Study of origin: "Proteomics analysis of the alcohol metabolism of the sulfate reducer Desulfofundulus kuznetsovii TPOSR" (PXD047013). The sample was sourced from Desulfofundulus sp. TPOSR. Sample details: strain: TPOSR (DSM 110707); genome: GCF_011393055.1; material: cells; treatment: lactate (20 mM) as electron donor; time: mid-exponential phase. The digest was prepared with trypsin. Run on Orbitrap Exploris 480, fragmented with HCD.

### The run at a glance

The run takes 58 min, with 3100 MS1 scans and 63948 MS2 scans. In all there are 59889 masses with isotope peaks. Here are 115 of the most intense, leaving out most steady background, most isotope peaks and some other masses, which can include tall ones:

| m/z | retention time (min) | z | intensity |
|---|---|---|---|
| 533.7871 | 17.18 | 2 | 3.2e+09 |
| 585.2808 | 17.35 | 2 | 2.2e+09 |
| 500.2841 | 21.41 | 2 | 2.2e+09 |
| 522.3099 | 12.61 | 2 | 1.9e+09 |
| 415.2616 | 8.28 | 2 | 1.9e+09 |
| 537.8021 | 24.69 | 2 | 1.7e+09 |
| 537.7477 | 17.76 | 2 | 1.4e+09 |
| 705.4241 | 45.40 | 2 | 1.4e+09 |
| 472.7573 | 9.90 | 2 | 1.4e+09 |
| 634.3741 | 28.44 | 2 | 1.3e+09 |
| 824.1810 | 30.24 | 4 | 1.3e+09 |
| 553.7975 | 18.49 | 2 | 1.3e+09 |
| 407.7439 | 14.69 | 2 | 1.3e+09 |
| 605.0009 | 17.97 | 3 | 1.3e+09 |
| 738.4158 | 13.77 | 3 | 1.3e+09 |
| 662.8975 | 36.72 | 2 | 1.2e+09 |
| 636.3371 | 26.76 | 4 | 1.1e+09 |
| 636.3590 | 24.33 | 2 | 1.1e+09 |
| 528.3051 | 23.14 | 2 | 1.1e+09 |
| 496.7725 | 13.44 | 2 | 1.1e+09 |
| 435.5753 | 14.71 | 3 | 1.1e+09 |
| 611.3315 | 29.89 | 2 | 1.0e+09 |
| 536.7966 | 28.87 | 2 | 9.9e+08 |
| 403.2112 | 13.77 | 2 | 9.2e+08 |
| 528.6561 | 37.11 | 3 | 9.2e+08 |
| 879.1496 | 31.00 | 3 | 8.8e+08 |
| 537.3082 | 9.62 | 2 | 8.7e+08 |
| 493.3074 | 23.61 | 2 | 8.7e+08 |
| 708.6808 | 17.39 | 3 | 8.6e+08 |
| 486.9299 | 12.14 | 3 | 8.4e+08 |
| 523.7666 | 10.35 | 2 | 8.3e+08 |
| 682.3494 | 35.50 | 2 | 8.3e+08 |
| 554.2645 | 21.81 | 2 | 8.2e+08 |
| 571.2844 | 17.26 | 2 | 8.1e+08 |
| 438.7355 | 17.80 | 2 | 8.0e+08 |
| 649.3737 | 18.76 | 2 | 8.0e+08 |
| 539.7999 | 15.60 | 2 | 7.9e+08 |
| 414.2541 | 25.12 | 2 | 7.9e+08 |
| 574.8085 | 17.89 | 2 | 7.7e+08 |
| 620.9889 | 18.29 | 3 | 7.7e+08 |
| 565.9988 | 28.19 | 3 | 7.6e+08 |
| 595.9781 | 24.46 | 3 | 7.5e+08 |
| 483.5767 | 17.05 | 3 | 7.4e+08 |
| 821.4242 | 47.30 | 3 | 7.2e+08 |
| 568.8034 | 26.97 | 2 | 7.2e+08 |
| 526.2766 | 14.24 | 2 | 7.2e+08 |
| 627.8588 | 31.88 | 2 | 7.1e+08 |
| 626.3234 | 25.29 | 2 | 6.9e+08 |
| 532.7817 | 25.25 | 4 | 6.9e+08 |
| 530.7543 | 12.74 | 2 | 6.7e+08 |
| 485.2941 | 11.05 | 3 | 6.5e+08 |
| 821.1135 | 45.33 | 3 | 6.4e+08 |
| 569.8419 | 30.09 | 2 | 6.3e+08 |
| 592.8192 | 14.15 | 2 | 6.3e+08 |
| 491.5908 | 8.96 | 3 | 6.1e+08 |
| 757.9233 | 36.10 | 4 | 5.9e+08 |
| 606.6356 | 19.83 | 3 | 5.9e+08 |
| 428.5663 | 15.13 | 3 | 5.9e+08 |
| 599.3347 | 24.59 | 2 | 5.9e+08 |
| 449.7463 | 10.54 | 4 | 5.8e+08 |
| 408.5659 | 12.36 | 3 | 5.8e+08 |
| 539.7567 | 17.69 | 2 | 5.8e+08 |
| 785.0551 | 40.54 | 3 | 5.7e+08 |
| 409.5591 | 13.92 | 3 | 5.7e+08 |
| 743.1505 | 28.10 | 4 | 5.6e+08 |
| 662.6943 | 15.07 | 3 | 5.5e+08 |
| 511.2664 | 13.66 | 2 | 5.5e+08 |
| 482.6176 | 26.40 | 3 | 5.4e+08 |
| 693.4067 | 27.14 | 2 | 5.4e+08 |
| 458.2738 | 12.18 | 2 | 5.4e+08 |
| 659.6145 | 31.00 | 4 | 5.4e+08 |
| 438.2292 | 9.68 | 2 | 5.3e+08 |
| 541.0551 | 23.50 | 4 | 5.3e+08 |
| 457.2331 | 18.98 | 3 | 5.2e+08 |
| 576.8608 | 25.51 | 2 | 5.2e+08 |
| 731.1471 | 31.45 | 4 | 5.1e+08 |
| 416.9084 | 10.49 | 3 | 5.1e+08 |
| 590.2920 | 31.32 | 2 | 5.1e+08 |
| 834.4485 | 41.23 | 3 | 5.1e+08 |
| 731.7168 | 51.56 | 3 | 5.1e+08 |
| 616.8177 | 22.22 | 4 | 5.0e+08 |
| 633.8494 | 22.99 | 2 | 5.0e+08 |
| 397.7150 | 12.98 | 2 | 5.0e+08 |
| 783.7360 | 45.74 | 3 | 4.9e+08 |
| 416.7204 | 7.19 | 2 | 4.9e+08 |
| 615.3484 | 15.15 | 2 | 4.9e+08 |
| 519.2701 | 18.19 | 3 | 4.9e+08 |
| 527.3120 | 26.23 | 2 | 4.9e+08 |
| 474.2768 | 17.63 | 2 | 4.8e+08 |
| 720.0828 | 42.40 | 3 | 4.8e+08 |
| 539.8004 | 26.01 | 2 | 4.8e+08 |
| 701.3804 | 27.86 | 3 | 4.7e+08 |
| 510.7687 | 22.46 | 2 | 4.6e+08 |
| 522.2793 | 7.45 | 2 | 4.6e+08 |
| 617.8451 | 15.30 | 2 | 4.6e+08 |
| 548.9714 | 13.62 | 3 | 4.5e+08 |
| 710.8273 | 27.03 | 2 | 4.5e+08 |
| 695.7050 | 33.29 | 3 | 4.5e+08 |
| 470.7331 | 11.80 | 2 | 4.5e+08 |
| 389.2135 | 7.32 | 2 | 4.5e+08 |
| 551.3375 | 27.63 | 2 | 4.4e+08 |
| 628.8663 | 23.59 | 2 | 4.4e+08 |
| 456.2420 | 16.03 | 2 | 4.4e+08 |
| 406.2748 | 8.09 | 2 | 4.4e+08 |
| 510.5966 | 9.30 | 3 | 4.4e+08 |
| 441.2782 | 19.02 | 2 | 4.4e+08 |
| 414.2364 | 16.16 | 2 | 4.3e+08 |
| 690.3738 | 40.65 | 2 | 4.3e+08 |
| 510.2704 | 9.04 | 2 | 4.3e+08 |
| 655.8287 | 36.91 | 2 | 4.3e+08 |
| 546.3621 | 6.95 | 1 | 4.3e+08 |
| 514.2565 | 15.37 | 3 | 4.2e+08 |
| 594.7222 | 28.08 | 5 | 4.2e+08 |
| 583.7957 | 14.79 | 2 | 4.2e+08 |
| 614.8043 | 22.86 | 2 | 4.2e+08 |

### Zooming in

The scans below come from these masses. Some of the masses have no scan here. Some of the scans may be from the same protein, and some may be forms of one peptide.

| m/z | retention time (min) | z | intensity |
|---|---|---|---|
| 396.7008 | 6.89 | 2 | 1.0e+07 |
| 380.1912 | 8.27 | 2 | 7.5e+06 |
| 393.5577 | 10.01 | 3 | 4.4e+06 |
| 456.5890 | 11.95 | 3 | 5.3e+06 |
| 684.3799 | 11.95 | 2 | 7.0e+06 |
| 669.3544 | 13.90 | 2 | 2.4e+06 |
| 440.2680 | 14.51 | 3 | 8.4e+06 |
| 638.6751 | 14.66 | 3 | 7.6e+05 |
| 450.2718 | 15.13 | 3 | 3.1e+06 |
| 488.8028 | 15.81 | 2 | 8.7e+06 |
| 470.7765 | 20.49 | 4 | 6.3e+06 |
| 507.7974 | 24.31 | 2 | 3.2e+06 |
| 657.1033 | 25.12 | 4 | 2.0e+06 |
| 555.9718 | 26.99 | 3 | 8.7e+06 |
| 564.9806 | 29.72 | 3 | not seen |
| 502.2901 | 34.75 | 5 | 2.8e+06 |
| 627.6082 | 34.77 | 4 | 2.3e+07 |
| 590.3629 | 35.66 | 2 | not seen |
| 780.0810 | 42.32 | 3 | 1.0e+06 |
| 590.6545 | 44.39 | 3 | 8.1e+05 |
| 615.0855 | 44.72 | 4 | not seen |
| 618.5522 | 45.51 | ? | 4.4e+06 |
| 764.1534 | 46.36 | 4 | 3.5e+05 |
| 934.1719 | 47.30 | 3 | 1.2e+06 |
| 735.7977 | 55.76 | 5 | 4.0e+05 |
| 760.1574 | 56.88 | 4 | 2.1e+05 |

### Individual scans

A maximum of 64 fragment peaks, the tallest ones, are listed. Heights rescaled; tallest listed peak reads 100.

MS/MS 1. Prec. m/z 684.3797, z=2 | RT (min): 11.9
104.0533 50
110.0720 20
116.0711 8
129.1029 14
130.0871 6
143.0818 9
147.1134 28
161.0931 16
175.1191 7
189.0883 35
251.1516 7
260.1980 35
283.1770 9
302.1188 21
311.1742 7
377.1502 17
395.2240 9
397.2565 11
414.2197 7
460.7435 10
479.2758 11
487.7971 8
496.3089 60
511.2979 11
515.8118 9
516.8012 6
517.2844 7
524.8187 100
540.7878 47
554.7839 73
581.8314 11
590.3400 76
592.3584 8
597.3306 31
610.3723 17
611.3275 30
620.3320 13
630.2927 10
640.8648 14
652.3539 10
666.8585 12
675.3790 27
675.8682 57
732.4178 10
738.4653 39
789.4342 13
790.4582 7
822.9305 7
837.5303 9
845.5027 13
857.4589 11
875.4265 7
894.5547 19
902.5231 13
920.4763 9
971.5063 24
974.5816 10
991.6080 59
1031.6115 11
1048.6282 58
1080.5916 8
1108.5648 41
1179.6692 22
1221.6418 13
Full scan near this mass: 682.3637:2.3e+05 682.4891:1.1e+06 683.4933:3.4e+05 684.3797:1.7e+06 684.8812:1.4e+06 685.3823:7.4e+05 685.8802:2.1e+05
Peaks accounted for:
m/z 104.0533: M immonium
m/z 110.0720: H immonium
m/z 129.1029: y1-H2O
m/z 130.0871: y1-NH3
m/z 147.1134: y1
m/z 161.0931: a2
m/z 189.0883: b2
m/z 251.1516: internal-HL
m/z 260.1980: y2
m/z 302.1188: b3-H2O
m/z 311.1742: internal-GPGV
m/z 377.1502: b4
m/z 397.2565: y3
m/z 479.2758: internal-KVNH
m/z 487.7971: y9-NH3 2+
m/z 496.3089: y9 2+
m/z 511.2979: y4
m/z 524.8187: y10 2+
m/z 554.7839: b11 2+
m/z 581.8314: y11-NH3 2+
m/z 590.3400: y11 2+
m/z 610.3723: y5
m/z 611.3275: b12 2+
m/z 630.2927: b7
m/z 640.8648: y12 2+
m/z 675.3790: parent-H2O 2+
m/z 675.8682: parent-NH3 2+
m/z 738.4653: y6
m/z 837.5303: y7
m/z 857.4589: b9
m/z 894.5547: y8
m/z 971.5063: b10
m/z 974.5816: y9-NH3
m/z 991.6080: y9
m/z 1031.6115: y10-NH3
m/z 1048.6282: y10
m/z 1108.5648: b11
m/z 1179.6692: y11
m/z 1221.6418: b12
Shortlist: {"STMGPGVKVNHLK": "99%"}
From: Large ribosomal subunit protein uL1 (rplA, A0A1M6LZI2, Desulfofundulus thermosubterraneus)

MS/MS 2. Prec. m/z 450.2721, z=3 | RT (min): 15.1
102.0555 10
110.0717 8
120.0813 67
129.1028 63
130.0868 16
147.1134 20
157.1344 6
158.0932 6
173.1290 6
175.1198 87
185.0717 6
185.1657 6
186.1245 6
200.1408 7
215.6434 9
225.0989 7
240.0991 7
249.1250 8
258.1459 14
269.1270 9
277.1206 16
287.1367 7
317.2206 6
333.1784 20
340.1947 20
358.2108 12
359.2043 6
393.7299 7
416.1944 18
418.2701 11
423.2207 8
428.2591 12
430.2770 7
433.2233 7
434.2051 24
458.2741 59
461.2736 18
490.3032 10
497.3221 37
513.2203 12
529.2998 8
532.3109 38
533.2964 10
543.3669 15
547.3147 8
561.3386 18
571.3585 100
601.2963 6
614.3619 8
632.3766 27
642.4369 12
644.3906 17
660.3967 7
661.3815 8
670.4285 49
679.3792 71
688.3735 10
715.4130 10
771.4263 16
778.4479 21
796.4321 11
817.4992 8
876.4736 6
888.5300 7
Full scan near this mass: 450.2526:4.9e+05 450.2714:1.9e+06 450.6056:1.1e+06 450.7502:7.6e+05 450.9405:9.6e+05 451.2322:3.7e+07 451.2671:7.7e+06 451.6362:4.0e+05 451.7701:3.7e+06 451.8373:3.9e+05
Peaks accounted for:
m/z 102.0555: E immonium
m/z 120.0813: F immonium
m/z 129.1028: y1-H2O
m/z 130.0868: y1-NH3
m/z 147.1134: y1
m/z 186.1245: internal-KG
m/z 200.1408: internal-AK
m/z 258.1459: y2-H2O
m/z 333.1784: y3
m/z 340.1947: y6 2+
m/z 359.2043: b3
m/z 430.2770: a4
m/z 458.2741: b4
m/z 461.2736: y4
m/z 532.3109: y5
m/z 543.3669: a5
m/z 571.3585: b5
m/z 642.4369: a6
m/z 670.4285: b6
m/z 679.3792: y6
m/z 778.4479: y7
m/z 817.4992: b7
m/z 888.5300: b8
Shortlist: {"TRTVLVFAKGEK": "99%"}
From: Large ribosomal subunit protein uL1 (rplA, A0A1M6LZI2, Desulfofundulus thermosubterraneus)

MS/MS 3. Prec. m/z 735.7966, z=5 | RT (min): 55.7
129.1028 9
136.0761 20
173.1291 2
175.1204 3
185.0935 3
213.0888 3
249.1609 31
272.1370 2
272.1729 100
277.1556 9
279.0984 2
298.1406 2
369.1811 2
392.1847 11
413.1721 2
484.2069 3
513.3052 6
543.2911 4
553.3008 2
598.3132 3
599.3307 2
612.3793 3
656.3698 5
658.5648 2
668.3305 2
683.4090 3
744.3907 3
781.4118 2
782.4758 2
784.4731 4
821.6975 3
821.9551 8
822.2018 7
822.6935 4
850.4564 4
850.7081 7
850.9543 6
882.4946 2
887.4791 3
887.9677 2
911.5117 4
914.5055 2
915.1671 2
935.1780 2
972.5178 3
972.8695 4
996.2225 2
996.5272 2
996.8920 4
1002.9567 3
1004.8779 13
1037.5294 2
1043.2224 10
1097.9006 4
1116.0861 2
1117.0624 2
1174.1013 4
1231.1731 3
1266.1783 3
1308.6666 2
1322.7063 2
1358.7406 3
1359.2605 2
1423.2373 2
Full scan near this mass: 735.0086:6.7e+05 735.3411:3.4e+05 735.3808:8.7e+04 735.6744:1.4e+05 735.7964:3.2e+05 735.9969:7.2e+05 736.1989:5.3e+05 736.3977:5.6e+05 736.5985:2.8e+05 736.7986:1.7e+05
Peaks accounted for:
m/z 136.0761: Y immonium
m/z 175.1204: y1
m/z 185.0935: internal-DP-CO
m/z 213.0888: internal-DP
m/z 249.1609: a2
m/z 272.1729: y2
m/z 277.1556: b2
m/z 279.0984: internal-YD
m/z 298.1406: internal-PAE
m/z 369.1811: internal-PAEA
m/z 392.1847: b3
m/z 413.1721: internal-DPAE
m/z 543.2911: y5
m/z 553.3008: internal-PAEALA
m/z 656.3698: y6
m/z 784.4731: y7
m/z 887.4791: y16 2+
m/z 996.2225: y28 3+
Shortlist: {"LYDPAEALALVKEMASAKFDETVEVAVKLGVDPR": "90%"}
From: Large ribosomal subunit protein uL1 (rplA, A0A1M6LZI2, Desulfofundulus thermosubterraneus)

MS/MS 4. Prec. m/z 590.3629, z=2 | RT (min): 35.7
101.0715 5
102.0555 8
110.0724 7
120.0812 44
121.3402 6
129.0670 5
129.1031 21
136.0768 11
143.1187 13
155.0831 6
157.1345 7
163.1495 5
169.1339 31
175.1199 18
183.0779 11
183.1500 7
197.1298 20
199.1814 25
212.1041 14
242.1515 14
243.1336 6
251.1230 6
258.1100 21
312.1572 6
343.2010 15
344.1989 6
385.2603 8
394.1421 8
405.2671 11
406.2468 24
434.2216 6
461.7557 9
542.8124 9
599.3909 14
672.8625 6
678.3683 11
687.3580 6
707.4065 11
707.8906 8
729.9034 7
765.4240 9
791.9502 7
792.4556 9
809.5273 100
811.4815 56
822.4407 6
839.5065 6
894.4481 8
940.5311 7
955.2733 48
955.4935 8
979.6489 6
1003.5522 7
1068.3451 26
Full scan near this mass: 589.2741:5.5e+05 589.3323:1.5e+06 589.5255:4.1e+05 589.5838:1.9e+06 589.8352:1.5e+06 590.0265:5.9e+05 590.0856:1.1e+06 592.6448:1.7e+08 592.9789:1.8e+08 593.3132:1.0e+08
Peaks accounted for:
m/z 102.0555: a1
m/z 175.1199: y1
m/z 183.0779: b2-H2O
m/z 242.1515: internal-AGL
m/z 258.1100: b3
m/z 385.2603: y3
m/z 405.2671: y7 2+
m/z 599.3909: y5
m/z 809.5273: y7
Shortlist: {"EAGLPLTLPLR": "90%"}
From: Predicted nuclease of the RNAse H fold, HicB family (SAMN02745219_03012, A0A1M6KZL0, Desulfofundulus thermosubterraneus)

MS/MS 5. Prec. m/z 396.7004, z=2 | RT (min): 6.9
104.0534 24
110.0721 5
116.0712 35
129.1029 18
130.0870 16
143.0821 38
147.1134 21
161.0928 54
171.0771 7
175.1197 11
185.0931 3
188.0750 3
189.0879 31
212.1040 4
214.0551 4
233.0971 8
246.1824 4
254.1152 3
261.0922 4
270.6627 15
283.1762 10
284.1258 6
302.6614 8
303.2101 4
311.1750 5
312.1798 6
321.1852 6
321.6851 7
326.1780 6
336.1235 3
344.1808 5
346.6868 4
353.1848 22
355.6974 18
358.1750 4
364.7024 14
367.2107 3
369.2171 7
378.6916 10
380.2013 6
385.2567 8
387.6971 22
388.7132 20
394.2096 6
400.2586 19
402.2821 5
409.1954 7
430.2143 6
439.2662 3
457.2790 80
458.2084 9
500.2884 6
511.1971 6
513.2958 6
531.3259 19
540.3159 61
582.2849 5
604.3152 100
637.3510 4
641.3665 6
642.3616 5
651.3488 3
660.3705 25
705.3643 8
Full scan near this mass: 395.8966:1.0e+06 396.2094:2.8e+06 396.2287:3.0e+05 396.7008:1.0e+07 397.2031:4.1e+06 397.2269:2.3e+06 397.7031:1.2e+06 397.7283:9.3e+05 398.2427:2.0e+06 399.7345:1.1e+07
Compared with scan 1, the neutral mass is about 575.36 Da lighter. The peaks in common include scan 1's b2 and y1. Moved by the same mass, divided by the ion's charge: that scan's y11 to 604.3152 (y6 here), y11 2+ to 302.6614 (y6 2+ here), y12 2+ to 353.1848 (y7 2+ here).
Peaks accounted for:
m/z 104.0534: M immonium
m/z 129.1029: y1-H2O
m/z 130.0870: y1-NH3
m/z 147.1134: y1
m/z 161.0928: a2
m/z 171.0771: b2-H2O
m/z 189.0879: b2
m/z 212.1040: internal-GPG
m/z 246.1824: y2
m/z 270.6627: y6-CH4SO 2+
m/z 302.6614: y6 2+
m/z 311.1750: internal-GPGV
m/z 321.1852: y7-CH4SO 2+
m/z 336.1235: b3
m/z 344.1808: y7-H2O 2+
m/z 353.1848: y7 2+
m/z 364.7024: parent-CH4SO 2+
m/z 387.6971: parent-H2O 2+
m/z 400.2586: y4
m/z 457.2790: y5
m/z 540.3159: y6-CH4SO
m/z 604.3152: y6
m/z 641.3665: y7-CH4SO
m/z 705.3643: y7
Shortlist: {"STM[+15.9949]GPGVK": "99%"}
From: Large ribosomal subunit protein uL1 (rplA, A0A1M6LZI2, Desulfofundulus thermosubterraneus)

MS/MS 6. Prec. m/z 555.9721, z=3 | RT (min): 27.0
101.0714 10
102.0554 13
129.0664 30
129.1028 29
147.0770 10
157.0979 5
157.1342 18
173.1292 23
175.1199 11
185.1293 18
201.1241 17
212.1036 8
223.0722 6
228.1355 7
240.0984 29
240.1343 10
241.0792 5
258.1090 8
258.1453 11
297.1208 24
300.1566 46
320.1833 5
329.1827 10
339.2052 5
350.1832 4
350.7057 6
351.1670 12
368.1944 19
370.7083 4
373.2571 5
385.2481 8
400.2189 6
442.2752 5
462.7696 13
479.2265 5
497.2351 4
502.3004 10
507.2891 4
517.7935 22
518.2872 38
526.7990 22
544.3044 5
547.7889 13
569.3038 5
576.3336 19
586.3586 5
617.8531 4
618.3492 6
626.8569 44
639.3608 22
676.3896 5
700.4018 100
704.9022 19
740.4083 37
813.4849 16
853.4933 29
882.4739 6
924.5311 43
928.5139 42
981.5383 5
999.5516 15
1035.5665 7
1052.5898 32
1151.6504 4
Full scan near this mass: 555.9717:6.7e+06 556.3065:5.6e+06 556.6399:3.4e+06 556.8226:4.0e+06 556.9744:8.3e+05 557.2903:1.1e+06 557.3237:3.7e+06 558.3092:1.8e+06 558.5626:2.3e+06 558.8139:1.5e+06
Peaks accounted for:
m/z 101.0714: Q immonium
m/z 102.0554: a1
m/z 129.1028: internal-GV-CO
m/z 157.0979: internal-GV
m/z 157.1342: internal-AL-CO
m/z 173.1292: internal-VT-CO
m/z 175.1199: y1
m/z 185.1293: internal-AL
m/z 201.1241: internal-VT
m/z 228.1355: internal-VQ
m/z 240.0984: b2-H2O
m/z 240.1343: internal-GVT-H2O
m/z 258.1090: b2
m/z 258.1453: internal-GVT
m/z 297.1208: b3-H2O
m/z 320.1833: y5 2+
m/z 329.1827: internal-TVQ
m/z 370.7083: y6 2+
m/z 373.2571: y3
m/z 400.2189: internal-TVQA
m/z 462.7696: y8 2+
m/z 497.2351: b5-H2O
m/z 502.3004: y4
m/z 517.7935: y9-H2O 2+
m/z 518.2872: y9-NH3 2+
m/z 526.7990: y9 2+
m/z 576.3336: y10 2+
m/z 617.8531: y11-H2O 2+
m/z 618.3492: y11-NH3 2+
m/z 626.8569: y11 2+
m/z 639.3608: y5
m/z 676.3896: y12 2+
m/z 704.9022: y13 2+
m/z 740.4083: y6
m/z 853.4933: y7
m/z 924.5311: y8
m/z 1035.5665: y9-NH3
m/z 1052.5898: y9
m/z 1151.6504: y10
Shortlist: {"EQGVTVQALTHEVVR": "99%"}
From: 4Fe-4S dicluster domain-containing protein (SAMN02745219_02793, A0A1M6K6D8, Desulfofundulus thermosubterraneus)

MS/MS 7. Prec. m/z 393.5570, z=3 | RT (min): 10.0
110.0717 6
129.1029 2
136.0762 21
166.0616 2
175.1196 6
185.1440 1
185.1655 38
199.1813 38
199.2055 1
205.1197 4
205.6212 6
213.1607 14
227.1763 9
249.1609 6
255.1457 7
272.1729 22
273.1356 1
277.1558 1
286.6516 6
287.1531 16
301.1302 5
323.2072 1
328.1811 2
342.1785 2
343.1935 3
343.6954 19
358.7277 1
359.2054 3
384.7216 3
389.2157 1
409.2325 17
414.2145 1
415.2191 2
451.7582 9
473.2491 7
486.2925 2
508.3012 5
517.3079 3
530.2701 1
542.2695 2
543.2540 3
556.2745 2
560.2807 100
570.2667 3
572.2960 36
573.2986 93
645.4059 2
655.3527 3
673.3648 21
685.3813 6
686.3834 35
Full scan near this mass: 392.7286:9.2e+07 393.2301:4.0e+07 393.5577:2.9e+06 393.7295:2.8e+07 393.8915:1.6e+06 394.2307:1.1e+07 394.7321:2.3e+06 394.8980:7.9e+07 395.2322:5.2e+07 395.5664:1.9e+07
Peaks accounted for:
m/z 136.0762: Y immonium
m/z 175.1196: y1
m/z 249.1609: a2
m/z 277.1558: b2
m/z 323.2072: y5 2+
m/z 358.7277: y6 2+
m/z 389.2157: y3
m/z 451.7582: y8 2+
m/z 508.3012: y9 2+
m/z 517.3079: y4
m/z 645.4059: y5
Shortlist: {"YLDAAKKVDR": "90%"}
From: Large ribosomal subunit protein uL1 (rplA, A0A1M6LZI2, Desulfofundulus thermosubterraneus)

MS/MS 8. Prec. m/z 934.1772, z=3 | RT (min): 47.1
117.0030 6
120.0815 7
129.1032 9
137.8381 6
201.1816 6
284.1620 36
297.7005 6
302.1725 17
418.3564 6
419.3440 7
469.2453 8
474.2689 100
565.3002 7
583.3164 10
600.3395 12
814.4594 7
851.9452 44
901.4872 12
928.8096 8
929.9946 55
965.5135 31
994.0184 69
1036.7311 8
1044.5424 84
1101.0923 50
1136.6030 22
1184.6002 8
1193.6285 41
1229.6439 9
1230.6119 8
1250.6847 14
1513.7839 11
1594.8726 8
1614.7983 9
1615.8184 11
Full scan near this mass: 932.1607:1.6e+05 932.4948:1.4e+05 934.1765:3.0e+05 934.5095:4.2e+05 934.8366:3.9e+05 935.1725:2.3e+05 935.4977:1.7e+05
Peaks accounted for: none made
Shortlist: not identified

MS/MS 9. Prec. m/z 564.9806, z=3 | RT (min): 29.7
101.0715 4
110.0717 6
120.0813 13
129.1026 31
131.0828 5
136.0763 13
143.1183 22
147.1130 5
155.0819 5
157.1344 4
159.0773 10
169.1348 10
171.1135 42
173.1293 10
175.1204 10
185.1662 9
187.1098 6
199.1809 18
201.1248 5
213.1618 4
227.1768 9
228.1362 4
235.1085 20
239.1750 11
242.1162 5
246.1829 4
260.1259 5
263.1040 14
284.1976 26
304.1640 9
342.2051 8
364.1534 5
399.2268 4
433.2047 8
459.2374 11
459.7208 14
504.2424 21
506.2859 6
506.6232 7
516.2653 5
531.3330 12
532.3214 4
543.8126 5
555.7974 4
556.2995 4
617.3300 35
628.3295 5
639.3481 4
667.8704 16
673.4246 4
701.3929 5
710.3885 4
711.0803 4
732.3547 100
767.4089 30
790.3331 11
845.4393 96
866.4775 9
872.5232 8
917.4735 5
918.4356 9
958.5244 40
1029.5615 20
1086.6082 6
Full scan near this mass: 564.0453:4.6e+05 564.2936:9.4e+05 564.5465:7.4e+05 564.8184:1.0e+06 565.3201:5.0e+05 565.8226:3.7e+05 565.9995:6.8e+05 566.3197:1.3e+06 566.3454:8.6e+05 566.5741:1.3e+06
Peaks accounted for:
m/z 101.0715: Q immonium
m/z 120.0813: F immonium
m/z 129.1026: y1-H2O
m/z 131.0828: a2
m/z 147.1130: y1
m/z 159.0773: b2
m/z 242.1162: b3-H2O
m/z 246.1829: y2
m/z 260.1259: b3
m/z 543.8126: y10 2+
m/z 667.8704: y12 2+
m/z 673.4246: y6
m/z 872.5232: y8
m/z 1086.6082: y10
Shortlist: {"TGTVTFDVAQAVKEVK": "90%"}
From: Large ribosomal subunit protein uL1 (rplA, A0A1M6LZI2, Desulfofundulus thermosubterraneus)

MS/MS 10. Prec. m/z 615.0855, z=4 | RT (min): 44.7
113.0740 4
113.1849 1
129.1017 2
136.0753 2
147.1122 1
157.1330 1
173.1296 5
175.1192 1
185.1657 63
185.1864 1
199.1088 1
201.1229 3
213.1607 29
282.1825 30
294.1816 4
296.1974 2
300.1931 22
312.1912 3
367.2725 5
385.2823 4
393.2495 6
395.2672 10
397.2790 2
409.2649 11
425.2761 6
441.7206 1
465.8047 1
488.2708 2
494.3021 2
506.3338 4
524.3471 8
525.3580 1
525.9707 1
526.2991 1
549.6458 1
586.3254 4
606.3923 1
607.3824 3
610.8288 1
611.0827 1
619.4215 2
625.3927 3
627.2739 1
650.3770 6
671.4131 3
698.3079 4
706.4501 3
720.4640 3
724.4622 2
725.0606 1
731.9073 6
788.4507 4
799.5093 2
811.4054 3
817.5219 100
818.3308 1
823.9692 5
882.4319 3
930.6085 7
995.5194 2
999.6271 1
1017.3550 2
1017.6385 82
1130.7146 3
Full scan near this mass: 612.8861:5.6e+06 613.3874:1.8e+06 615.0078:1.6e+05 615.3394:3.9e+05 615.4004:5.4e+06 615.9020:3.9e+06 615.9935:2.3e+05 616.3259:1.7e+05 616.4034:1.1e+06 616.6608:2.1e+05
Peaks accounted for:
m/z 136.0753: Y immonium
m/z 175.1192: y1
m/z 441.7206: b8 2+
m/z 488.2708: y12 3+
m/z 525.9707: y13 3+
m/z 549.6458: y14 3+
m/z 586.3254: y10 2+
m/z 610.8288: parent-NH3 4+
m/z 611.0827: parent-NH3 4+ isotope
m/z 627.2739: b5
m/z 650.3770: y11 2+
m/z 698.3079: b6
m/z 731.9073: y12 2+
m/z 788.4507: y13 2+
m/z 811.4054: b7
m/z 823.9692: y14 2+
m/z 882.4319: b8
m/z 995.5194: b9
Shortlist: {"ERPEDAIALYKELVEEAIGRR": "90%"}
From: SWIM-type domain-containing protein (GFC01_03715, A0A6N7IP61, Desulfofundulus thermobenzoicus)
Probably mixed in: VISIPTLIVFK, charge 2, m/z 615.40; its peaks: y1 147.1122, b2 213.1607, y2 294.1816, b3 300.1931, y3 393.2495, y4 506.3338, y5 619.4215, y6 720.4640, b7 724.4622, y7 817.5219, y8 930.6085, y9 1017.6385, y10 1130.7146

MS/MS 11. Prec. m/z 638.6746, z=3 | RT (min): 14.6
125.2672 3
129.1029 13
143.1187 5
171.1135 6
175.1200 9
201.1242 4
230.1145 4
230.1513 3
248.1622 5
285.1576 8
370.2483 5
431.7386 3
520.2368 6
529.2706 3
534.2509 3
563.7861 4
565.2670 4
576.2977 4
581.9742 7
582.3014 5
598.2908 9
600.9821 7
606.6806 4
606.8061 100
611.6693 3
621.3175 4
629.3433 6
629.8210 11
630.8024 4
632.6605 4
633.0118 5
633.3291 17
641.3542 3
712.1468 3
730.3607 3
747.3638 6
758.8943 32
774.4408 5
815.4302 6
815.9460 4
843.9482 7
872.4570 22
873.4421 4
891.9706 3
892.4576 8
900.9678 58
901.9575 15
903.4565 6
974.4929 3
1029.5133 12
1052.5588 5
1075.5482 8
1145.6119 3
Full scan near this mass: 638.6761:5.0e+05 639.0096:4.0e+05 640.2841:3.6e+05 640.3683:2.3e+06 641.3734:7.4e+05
Peaks accounted for:
m/z 143.1187: a2
m/z 171.1135: b2
m/z 175.1200: y1
m/z 230.1513: internal-TK
m/z 285.1576: b4
m/z 431.7386: y7 2+
m/z 520.2368: y4
m/z 581.9742: y17 3+
m/z 600.9821: y18 3+
m/z 633.3291: y5
m/z 641.3542: b14 2+
m/z 758.8943: y14 2+
m/z 815.4302: y15 2+
m/z 843.9482: y16 2+
m/z 872.4570: y17 2+
m/z 891.9706: y18-H2O 2+
m/z 892.4576: y18-NH3 2+
m/z 900.9678: y18 2+
m/z 974.4929: y8-NH3
m/z 1052.5588: b12
Shortlist: {"LGGGIGTRGPGETKLETDR": "99%"}
From: GTPase HflX (hflX, A0A1M6GTI5, Desulfofundulus thermosubterraneus)

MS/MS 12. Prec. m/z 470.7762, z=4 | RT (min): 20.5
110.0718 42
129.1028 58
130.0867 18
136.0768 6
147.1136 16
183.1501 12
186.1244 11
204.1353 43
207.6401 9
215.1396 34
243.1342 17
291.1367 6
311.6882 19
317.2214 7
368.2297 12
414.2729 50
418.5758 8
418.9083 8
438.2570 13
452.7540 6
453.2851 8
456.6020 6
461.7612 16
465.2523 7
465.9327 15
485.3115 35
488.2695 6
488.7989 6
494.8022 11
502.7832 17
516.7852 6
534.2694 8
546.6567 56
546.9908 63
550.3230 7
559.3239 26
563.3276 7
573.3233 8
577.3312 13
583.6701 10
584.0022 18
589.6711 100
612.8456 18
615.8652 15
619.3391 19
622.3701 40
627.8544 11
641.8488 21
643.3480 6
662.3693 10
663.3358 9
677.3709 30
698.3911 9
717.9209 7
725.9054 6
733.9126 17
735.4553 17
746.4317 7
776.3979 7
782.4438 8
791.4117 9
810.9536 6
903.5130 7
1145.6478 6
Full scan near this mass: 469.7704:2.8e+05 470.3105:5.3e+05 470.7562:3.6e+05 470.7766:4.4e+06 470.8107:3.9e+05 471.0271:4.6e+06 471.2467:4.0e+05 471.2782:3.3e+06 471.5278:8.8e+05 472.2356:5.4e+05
Peaks accounted for:
m/z 110.0718: H immonium
m/z 129.1028: y1-H2O
m/z 130.0867: y1-NH3
m/z 136.0768: Y immonium
m/z 147.1136: y1
m/z 186.1244: y2-H2O
m/z 204.1353: y2
m/z 207.6401: y4 2+
m/z 215.1396: a2
m/z 243.1342: b2
m/z 311.6882: y6 2+
m/z 317.2214: y3
m/z 368.2297: y7 2+
m/z 414.2729: y4
m/z 452.7540: b7 2+
m/z 453.2851: y9 2+
m/z 465.9327: b12 3+
m/z 485.3115: y5
m/z 488.2695: b8 2+
m/z 488.7989: y10 2+
m/z 516.7852: b9 2+
m/z 534.2694: internal-YRVD
m/z 546.6567: y15 3+
m/z 546.9908: y15 3+ isotope
m/z 573.3233: b10 2+
m/z 589.6711: y16 3+
m/z 622.3701: y6
m/z 698.3911: b12 2+
m/z 733.9126: b13 2+
m/z 735.4553: y7
m/z 776.3979: b6
m/z 782.4438: b14 2+
m/z 1145.6478: b10
Shortlist: {"IEYRVDKAGIIHAPIGK": "99%"}
From: Large ribosomal subunit protein uL1 (rplA, A0A1M6LZI2, Desulfofundulus thermosubterraneus)

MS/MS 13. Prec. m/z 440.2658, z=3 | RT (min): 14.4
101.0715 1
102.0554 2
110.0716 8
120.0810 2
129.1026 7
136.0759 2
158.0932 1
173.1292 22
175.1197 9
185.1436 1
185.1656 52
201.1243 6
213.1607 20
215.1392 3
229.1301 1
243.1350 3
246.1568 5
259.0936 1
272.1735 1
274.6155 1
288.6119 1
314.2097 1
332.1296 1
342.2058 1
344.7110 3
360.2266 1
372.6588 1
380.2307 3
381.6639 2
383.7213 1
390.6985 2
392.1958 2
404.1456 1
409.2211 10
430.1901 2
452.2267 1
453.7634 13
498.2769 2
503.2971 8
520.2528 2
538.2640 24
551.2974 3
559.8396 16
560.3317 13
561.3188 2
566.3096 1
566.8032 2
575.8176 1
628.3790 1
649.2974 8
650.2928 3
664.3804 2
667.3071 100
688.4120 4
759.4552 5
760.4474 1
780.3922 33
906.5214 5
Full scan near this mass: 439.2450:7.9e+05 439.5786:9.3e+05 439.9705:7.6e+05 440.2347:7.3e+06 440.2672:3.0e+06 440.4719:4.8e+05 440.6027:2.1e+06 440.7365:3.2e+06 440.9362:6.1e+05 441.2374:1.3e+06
Peaks accounted for:
m/z 102.0554: E immonium
m/z 120.0810: F immonium
m/z 158.0932: y1-NH3
m/z 173.1292: a2
m/z 175.1197: y1
m/z 201.1243: b2
m/z 229.1301: y2-NH3
m/z 246.1568: y2
m/z 314.2097: b3
m/z 344.7110: y6 2+
m/z 380.2307: y7 2+
m/z 453.7634: y8 2+
m/z 503.2971: y4
m/z 559.8396: y10 2+
m/z 688.4120: y6
m/z 759.4552: y7
m/z 906.5214: y8
Shortlist: {"TVLVFAKGEKAR": "90%"}
From: Large ribosomal subunit protein uL1 (rplA, A0A1M6LZI2, Desulfofundulus thermosubterraneus)

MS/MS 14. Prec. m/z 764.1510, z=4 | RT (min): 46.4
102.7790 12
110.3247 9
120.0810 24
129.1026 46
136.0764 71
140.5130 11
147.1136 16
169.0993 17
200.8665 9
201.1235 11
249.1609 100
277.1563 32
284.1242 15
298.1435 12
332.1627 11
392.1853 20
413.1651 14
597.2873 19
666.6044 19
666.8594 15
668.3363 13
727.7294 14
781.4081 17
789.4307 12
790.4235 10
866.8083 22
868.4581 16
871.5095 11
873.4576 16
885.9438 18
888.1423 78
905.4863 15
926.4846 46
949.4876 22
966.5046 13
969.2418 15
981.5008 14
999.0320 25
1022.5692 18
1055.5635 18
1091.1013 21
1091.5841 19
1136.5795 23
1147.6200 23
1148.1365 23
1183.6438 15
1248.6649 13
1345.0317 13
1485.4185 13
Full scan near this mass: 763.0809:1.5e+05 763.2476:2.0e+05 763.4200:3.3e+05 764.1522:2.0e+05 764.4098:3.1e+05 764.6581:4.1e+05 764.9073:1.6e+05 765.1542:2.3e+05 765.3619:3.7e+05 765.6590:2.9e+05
Peaks accounted for:
m/z 120.0810: F immonium
m/z 129.1026: y1-H2O
m/z 136.0764: Y immonium
m/z 147.1136: y1
m/z 169.0993: internal-PA
m/z 201.1235: internal-TV
m/z 249.1609: a2
m/z 277.1563: b2
m/z 284.1242: internal-DPA
m/z 298.1435: internal-PAE
m/z 392.1853: b3
m/z 727.7294: y20 3+
m/z 888.1423: y25 3+
m/z 926.4846: y26 3+
m/z 949.4876: y17 2+
m/z 1055.5635: y19 2+
m/z 1136.5795: y10
m/z 1147.6200: y21 2+
Shortlist: {"LYDPAEALALVKEM[+15.9949]ASAKFDETVEVAVK": "90%"}
From: Large ribosomal subunit protein uL1 (rplA, A0A1M6LZI2, Desulfofundulus thermosubterraneus)

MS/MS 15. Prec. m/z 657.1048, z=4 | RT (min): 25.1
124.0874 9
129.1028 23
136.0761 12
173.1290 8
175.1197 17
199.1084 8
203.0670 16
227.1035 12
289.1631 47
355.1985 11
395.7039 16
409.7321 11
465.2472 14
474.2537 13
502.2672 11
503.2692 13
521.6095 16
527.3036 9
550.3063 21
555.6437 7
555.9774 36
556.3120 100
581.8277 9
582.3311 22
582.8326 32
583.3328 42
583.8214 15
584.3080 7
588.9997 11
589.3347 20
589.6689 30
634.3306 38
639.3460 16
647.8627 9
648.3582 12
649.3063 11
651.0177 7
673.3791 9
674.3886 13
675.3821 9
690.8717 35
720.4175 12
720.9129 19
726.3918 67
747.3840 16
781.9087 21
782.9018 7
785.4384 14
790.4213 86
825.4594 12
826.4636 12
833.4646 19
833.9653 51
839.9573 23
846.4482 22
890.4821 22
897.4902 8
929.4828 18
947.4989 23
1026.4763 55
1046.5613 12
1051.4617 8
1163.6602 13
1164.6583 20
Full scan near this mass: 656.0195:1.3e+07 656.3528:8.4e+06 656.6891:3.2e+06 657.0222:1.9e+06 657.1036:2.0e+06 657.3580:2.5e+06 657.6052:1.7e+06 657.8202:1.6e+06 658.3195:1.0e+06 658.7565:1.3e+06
Peaks accounted for:
m/z 136.0761: Y immonium
m/z 175.1197: y1
m/z 465.2472: b8-H2O 2+
m/z 474.2537: b8 2+
m/z 634.3306: y10 2+
m/z 690.8717: y11 2+
m/z 726.3918: y12 2+
m/z 747.3840: b6
m/z 781.9087: y13-NH3 2+
m/z 790.4213: y13 2+
m/z 839.9573: y14 2+
m/z 846.4482: b7
m/z 890.4821: y15 2+
m/z 929.4828: b8-H2O
m/z 947.4989: b8
m/z 1046.5613: b9
Shortlist: {"YLREQGVTVQALTHEVVRNEQR": "90%"}
From: 4Fe-4S dicluster domain-containing protein (SAMN02745219_02793, A0A1M6K6D8, Desulfofundulus thermosubterraneus)

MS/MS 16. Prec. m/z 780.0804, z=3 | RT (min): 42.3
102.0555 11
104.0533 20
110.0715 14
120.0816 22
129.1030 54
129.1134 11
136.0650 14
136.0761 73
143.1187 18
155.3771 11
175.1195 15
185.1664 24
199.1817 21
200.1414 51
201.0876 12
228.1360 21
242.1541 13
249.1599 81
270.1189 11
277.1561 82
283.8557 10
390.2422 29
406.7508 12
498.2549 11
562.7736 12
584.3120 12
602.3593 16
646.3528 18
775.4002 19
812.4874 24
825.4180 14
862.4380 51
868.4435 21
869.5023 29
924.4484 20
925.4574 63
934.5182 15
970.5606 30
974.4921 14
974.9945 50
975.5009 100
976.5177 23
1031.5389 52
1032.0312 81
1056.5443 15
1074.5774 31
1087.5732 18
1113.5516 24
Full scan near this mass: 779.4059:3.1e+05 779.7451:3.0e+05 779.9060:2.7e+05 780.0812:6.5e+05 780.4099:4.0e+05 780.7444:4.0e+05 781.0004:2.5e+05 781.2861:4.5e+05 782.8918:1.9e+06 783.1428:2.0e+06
Peaks accounted for:
m/z 102.0555: E immonium
m/z 104.0533: M immonium
m/z 129.1134: R immonium
m/z 136.0761: Y immonium
m/z 175.1195: y1
m/z 249.1599: a2
m/z 277.1561: b2
m/z 390.2422: b3
m/z 646.3528: y6
m/z 775.4002: y7
m/z 862.4380: y8
m/z 868.4435: y16 2+
m/z 925.4574: y17 2+
m/z 974.9945: y18 2+
m/z 975.5009: y9
m/z 1031.5389: y19 2+
m/z 1074.5774: y10
Shortlist: {"LYLVNSGEMEKVISEGTELAR": "90%"}
From: Histidine kinase-like ATPase domain-containing protein (SAMN02745219_03304, A0A1M6M227, Desulfofundulus thermosubterraneus)

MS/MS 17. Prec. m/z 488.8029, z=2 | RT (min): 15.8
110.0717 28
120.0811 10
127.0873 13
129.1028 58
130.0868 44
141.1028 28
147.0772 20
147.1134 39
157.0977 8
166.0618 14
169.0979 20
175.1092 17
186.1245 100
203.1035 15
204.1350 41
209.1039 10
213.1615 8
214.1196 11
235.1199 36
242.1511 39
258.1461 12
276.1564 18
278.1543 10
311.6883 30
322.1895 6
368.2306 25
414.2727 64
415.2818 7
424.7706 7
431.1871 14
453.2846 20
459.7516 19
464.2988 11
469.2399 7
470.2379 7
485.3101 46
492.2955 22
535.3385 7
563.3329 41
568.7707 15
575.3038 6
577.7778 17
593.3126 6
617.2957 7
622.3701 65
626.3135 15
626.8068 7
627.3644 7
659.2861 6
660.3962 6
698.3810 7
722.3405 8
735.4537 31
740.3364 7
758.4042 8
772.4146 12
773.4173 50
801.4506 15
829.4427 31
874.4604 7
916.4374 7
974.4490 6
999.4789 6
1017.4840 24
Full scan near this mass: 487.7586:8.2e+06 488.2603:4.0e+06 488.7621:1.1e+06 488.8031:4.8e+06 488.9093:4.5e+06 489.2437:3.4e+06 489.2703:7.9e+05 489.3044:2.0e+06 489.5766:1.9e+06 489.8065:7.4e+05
Against scan 12, this peptide measures about 903.48 Da lighter. Recurring here: scan 12's y2, y4, y5, y6, y6 2+, y7, y7 2+ and y9 2+.
Peaks accounted for:
m/z 110.0717: H immonium
m/z 129.1028: y1-H2O
m/z 130.0868: y1-NH3
m/z 141.1028: internal-AP-CO
m/z 147.1134: y1
m/z 169.0979: internal-AP
m/z 186.1245: y2-H2O
m/z 204.1350: y2
m/z 209.1039: internal-HA
m/z 242.1511: b3
m/z 311.6883: y6 2+
m/z 322.1895: internal-IHA
m/z 368.2306: y7 2+
m/z 414.2727: y4
m/z 424.7706: y8 2+
m/z 453.2846: y9 2+
m/z 464.2988: a5
m/z 485.3101: y5
m/z 492.2955: b5
m/z 535.3385: a6
m/z 563.3329: b6
m/z 622.3701: y6
m/z 735.4537: y7
Shortlist: {"AGIIHAPIGK": "99%"}
From: Large ribosomal subunit protein uL1 (rplA, A0A1M6LZI2, Desulfofundulus thermosubterraneus)

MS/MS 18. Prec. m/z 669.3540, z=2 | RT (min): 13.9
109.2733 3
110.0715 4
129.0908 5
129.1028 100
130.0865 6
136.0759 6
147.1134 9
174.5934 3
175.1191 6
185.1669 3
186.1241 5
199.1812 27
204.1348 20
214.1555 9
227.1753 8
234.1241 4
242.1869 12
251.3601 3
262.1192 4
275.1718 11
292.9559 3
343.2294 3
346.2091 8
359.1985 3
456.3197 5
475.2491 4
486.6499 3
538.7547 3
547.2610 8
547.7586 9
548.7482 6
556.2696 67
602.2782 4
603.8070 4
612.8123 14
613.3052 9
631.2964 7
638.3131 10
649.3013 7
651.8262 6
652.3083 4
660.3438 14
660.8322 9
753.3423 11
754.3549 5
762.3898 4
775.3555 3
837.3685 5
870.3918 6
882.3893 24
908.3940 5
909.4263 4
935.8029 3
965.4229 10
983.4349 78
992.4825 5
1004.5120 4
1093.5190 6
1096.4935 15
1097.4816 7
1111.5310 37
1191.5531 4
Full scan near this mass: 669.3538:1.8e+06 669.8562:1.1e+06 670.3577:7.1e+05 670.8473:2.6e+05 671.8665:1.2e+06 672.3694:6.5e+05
Peaks accounted for:
m/z 129.1028: y1-H2O
m/z 130.0865: y1-NH3
m/z 136.0759: Y immonium
m/z 147.1134: y1
m/z 186.1241: y2-H2O
m/z 199.1812: a2
m/z 204.1348: y2
m/z 227.1753: b2
m/z 242.1869: internal-LK
m/z 275.1718: y3
m/z 346.2091: y4
m/z 456.3197: b4
m/z 475.2491: y5
m/z 547.2610: y10-H2O 2+
m/z 547.7586: y10-NH3 2+
m/z 556.2696: y10 2+
m/z 603.8070: y11-H2O 2+
m/z 612.8123: y11 2+
m/z 638.3131: y6
m/z 660.3438: parent-H2O 2+
m/z 660.8322: parent-NH3 2+
m/z 753.3423: y7
m/z 882.3893: y8
m/z 965.4229: y9-H2O
m/z 983.4349: y9
m/z 1093.5190: y10-H2O
m/z 1111.5310: y10
Shortlist: {"LLKTEDYEAAGK": "99%"}
From: Acetoin utilization deacetylase AcuC (SAMN02745219_02675, A0A1M6JR17, Desulfofundulus thermosubterraneus)

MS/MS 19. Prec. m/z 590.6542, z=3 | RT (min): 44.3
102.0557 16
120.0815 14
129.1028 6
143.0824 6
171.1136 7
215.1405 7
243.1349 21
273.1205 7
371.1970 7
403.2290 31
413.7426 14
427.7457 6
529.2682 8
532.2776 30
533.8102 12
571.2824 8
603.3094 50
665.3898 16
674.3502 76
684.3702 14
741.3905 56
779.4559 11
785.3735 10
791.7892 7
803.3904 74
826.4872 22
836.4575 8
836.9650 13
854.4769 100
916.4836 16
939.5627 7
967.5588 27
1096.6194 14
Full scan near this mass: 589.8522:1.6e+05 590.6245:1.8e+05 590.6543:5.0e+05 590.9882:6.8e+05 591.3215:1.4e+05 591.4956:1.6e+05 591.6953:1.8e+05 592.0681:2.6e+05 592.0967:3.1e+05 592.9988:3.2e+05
Peaks accounted for:
m/z 102.0557: a1
m/z 403.2290: y3
m/z 741.3905: b6
m/z 826.4872: a7
m/z 836.4575: b7-H2O
m/z 854.4769: b7
m/z 916.4836: y8
Shortlist: {"EWLQALLEAELADIR": "55%", "other": "45%"}
From: SWIM-type domain-containing protein (GFC01_03715, A0A6N7IP61, Desulfofundulus thermobenzoicus), if the peptide is right

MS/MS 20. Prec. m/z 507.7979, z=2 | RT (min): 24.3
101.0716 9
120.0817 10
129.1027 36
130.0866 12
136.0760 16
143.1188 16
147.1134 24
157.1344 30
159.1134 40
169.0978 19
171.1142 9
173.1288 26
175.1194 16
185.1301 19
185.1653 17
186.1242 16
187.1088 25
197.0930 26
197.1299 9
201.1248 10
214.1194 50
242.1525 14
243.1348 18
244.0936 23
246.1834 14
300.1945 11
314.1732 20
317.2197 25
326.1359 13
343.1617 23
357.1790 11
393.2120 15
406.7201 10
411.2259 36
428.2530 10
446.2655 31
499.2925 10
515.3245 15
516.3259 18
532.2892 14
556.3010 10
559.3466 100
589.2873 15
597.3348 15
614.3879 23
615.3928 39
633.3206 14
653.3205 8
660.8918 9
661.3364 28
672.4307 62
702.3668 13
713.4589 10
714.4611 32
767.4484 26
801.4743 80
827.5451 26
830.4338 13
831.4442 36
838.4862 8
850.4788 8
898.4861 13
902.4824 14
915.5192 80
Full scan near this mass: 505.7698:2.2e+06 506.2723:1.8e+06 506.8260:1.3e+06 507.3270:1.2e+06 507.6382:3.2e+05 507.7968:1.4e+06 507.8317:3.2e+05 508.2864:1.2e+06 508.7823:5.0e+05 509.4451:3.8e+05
Peaks accounted for:
m/z 129.1027: y1-H2O
m/z 130.0866: y1-NH3
m/z 143.1188: internal-AV-CO
m/z 147.1134: y1
m/z 171.1142: internal-AV
m/z 186.1242: a2
m/z 197.0930: b2-NH3
m/z 214.1194: b2
m/z 243.1348: internal-EI
m/z 244.0936: internal-NE
m/z 246.1834: y2
m/z 300.1945: y3-NH3
m/z 314.1732: internal-LEA
m/z 317.2197: y3
m/z 326.1359: b3-NH3
m/z 343.1617: b3
m/z 357.1790: internal-NEI
m/z 428.2530: y4-H2O
m/z 446.2655: y4
m/z 559.3466: y5
m/z 672.4307: y6
m/z 801.4743: y7
m/z 898.4861: y8-NH3
m/z 915.5192: y8
Shortlist: {"VNEILEAVK": "99%"}
From: Large ribosomal subunit protein bL12 (rplL, A0A1M6LZB9, Desulfofundulus thermosubterraneus)

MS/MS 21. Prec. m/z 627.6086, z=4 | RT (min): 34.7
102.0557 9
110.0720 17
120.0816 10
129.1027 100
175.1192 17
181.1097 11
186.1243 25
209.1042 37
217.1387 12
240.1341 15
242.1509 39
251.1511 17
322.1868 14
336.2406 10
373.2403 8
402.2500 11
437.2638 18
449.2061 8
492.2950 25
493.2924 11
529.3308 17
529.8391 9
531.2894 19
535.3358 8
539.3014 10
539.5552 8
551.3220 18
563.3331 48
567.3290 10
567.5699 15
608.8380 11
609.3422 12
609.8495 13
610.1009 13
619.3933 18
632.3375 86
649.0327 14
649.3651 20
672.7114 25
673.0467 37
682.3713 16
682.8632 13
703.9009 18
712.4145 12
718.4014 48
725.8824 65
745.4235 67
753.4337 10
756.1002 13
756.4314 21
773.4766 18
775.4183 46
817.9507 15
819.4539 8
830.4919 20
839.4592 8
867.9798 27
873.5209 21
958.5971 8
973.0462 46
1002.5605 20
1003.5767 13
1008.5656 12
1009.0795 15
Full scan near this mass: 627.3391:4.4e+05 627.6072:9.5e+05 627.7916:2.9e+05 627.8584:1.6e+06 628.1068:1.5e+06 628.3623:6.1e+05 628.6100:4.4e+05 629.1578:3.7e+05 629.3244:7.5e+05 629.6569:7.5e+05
Peaks accounted for:
m/z 102.0557: E immonium
m/z 110.0720: H immonium
m/z 120.0816: F immonium
m/z 175.1192: y1
m/z 181.1097: internal-HA-CO
m/z 186.1243: internal-GK
m/z 209.1042: internal-HA
m/z 242.1509: b3
m/z 251.1511: internal-IH
m/z 322.1868: internal-IHA
m/z 402.2500: y3
m/z 449.2061: internal-VSFD
m/z 492.2950: b5
m/z 529.3308: b11 2+
m/z 531.2894: y4
m/z 535.3358: a6
m/z 551.3220: y9 2+
m/z 563.3331: b6
m/z 608.8380: y10 2+
m/z 609.3422: y10 2+ isotope
m/z 609.8495: y22 4+
m/z 610.1009: y22 4+ isotope
m/z 649.0327: y17 3+
m/z 649.3651: y17 3+ isotope
m/z 672.7114: y18 3+
m/z 673.0467: y18 3+ isotope
m/z 682.3713: y11 2+
m/z 703.9009: b14 2+
m/z 718.4014: y19 3+
m/z 725.8824: y12 2+
m/z 756.1002: y20 3+
m/z 756.4314: y20 3+ isotope
m/z 773.4766: b8
m/z 775.4183: y13 2+
m/z 830.4919: b9
m/z 839.4592: y14 2+
m/z 867.9798: y15 2+
m/z 958.5971: b10
m/z 973.0462: y17 2+
m/z 1008.5656: y18 2+
Shortlist: {"AGIIHAPIGKVSFDT[+27.9949]TKLVENLR": "45%", "AGIIHAPIGKVSFDTT[+27.9949]KLVENLR": "45%", "other": "10%"}
From: a variant or close relative of Large ribosomal subunit protein uL1 (rplA, A0A1M6LZI2, Desulfofundulus thermosubterraneus)

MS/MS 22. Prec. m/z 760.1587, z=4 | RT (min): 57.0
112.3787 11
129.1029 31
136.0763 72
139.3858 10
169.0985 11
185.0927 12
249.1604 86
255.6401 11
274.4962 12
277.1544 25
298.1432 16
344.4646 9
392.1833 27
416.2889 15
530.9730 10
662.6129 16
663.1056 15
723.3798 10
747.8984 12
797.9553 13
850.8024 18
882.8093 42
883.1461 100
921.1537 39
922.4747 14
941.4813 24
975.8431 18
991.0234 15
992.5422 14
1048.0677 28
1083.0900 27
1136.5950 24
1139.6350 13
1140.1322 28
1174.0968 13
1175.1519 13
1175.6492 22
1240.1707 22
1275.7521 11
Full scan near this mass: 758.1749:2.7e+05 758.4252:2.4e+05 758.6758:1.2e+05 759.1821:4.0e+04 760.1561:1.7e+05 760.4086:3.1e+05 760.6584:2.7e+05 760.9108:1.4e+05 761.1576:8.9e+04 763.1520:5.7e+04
Compared with scan 14, the neutral mass is about 15.97 Da lighter. The peaks in common include scan 14's b2, b3 and y10. Shifted by that mass, divided by the ion's charge: scan 14's y17 2+ to 941.4813, y21 2+ to 1139.6350, y25 3+ to 882.8093, y26 3+ to 921.1537.
Peaks accounted for:
m/z 129.1029: y1-H2O
m/z 136.0763: Y immonium
m/z 169.0985: internal-PA
m/z 249.1604: a2
m/z 277.1544: b2
m/z 298.1432: internal-PAE
m/z 392.1833: b3
m/z 416.2889: y4
m/z 882.8093: y25 3+
m/z 883.1461: y25 3+ isotope
m/z 921.1537: y26 3+
m/z 941.4813: y17 2+
m/z 991.0234: y18 2+
m/z 1083.0900: y20 2+
m/z 1136.5950: y10
m/z 1139.6350: y21 2+
m/z 1140.1322: y21 2+ isotope
m/z 1175.1519: y22 2+
m/z 1175.6492: y22 2+ isotope
Shortlist: {"LYDPAEALALVKEMASAKFDETVEVAVK": "90%"}
From: Large ribosomal subunit protein uL1 (rplA, A0A1M6LZI2, Desulfofundulus thermosubterraneus)

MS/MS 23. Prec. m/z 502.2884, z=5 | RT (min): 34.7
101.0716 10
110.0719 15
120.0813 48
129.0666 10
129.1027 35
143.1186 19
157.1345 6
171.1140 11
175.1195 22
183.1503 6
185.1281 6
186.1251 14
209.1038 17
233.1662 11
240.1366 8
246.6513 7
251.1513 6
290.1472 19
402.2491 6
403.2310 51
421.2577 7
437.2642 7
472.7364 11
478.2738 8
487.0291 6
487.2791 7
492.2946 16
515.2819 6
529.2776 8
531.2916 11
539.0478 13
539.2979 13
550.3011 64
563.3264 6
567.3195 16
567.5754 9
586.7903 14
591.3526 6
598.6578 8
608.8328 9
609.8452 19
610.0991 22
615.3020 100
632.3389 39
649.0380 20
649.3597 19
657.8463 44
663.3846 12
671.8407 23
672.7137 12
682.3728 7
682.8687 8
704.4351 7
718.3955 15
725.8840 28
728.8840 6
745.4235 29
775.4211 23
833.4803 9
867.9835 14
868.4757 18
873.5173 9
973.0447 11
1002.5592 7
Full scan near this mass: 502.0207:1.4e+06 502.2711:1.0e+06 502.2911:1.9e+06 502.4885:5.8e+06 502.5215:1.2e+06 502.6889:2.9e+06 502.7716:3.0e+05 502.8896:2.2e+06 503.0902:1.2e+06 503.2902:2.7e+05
Peaks accounted for:
m/z 101.0716: a2
m/z 110.0719: H immonium
m/z 120.0813: F immonium
m/z 129.0666: b2
m/z 175.1195: y1
m/z 246.6513: b5 2+
m/z 402.2491: y3
m/z 421.2577: internal-GIIH
m/z 492.2946: b5
m/z 531.2916: y4
m/z 563.3264: b6
m/z 608.8328: y10 2+
m/z 649.0380: y17 3+
m/z 672.7137: y18 3+
m/z 682.3728: y11 2+
m/z 682.8687: y11 2+ isotope
m/z 718.3955: y19 3+
m/z 725.8840: y12 2+
m/z 775.4211: y13 2+
m/z 867.9835: y15 2+
m/z 973.0447: y17 2+
Shortlist: {"AGIIHAPIGKVSFDT[+27.9949]TKLVENLR": "40%", "AGIIHAPIGKVSFDTT[+27.9949]KLVENLR": "40%", "other": "20%"}
From: a variant or close relative of Large ribosomal subunit protein uL1 (rplA, A0A1M6LZI2, Desulfofundulus thermosubterraneus)

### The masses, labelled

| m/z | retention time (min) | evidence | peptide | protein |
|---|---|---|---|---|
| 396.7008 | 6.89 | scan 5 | STM[+15.9949]GPGVK | rplA |
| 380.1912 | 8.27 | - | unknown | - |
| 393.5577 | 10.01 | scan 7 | YLDAAKKVDR | rplA |
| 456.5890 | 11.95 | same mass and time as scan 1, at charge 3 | STMGPGVKVNHLK | rplA |
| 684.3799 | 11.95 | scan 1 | STMGPGVKVNHLK | rplA |
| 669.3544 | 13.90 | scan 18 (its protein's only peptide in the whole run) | LLKTEDYEAAGK | Acetoin utilization deacetylase AcuC (A0A1M6JR17) (rests on one peptide) |
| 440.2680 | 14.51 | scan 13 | TVLVFAKGEKAR | rplA |
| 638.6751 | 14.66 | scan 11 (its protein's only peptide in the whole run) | LGGGIGTRGPGETKLETDR | hflX (rests on one peptide) |
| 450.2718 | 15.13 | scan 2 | TRTVLVFAKGEK | rplA |
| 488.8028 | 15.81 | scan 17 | AGIIHAPIGK | rplA |
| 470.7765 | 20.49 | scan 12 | IEYRVDKAGIIHAPIGK | rplA |
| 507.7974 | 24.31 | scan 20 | VNEILEAVK | rplL |
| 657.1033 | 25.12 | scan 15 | YLREQGVTVQALTHEVVRNEQR | 4Fe-4S dicluster domain-containing protein (A0A1M6K6D8) |
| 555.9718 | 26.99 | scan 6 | EQGVTVQALTHEVVR | 4Fe-4S dicluster domain-containing protein (A0A1M6K6D8) |
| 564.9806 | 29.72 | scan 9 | TGTVTFDVAQAVKEVK | rplA |
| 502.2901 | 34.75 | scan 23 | AGIIHAPIGKVSFDT[+27.9949]TKLVENLR (site uncertain) | a variant or close relative of rplA |
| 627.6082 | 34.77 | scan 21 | AGIIHAPIGKVSFDT[+27.9949]TKLVENLR (site uncertain) | a variant or close relative of rplA |
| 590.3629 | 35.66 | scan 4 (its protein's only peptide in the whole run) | EAGLPLTLPLR | Predicted nuclease of the RNAse H fold, HicB family (A0A1M6KZL0) (rests on one peptide) |
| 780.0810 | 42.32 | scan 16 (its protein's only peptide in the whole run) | LYLVNSGEMEKVISEGTELAR | Histidine kinase-like ATPase domain-containing protein (A0A1M6M227) (rests on one peptide) |
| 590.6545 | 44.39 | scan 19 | EWLQALLEAELADIR (uncertain) | SWIM-type domain-containing protein (A0A6N7IP61), if the peptide is right |
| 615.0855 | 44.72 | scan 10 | ERPEDAIALYKELVEEAIGRR | SWIM-type domain-containing protein (A0A6N7IP61) |
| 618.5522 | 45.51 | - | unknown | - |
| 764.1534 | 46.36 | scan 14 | LYDPAEALALVKEM[+15.9949]ASAKFDETVEVAVK | rplA |
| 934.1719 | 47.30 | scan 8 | unknown | - |
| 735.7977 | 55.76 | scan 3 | LYDPAEALALVKEMASAKFDETVEVAVKLGVDPR | rplA |
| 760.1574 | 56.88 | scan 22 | LYDPAEALALVKEMASAKFDETVEVAVK | rplA |

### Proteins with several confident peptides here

- Scans 1, 2, 3, 5, 7, 9, 12, 13, 14, 17, 21, 22 and 23: 11 peptides of Large ribosomal subunit protein uL1 (rplA, A0A1M6LZI2, Desulfofundulus thermosubterraneus) or of its close relatives.
- Scans 6 and 15: 2 peptides of 4Fe-4S dicluster domain-containing protein (SAMN02745219_02793, A0A1M6K6D8, Desulfofundulus thermosubterraneus). These scans cover residues 61-82 of its 133 residues.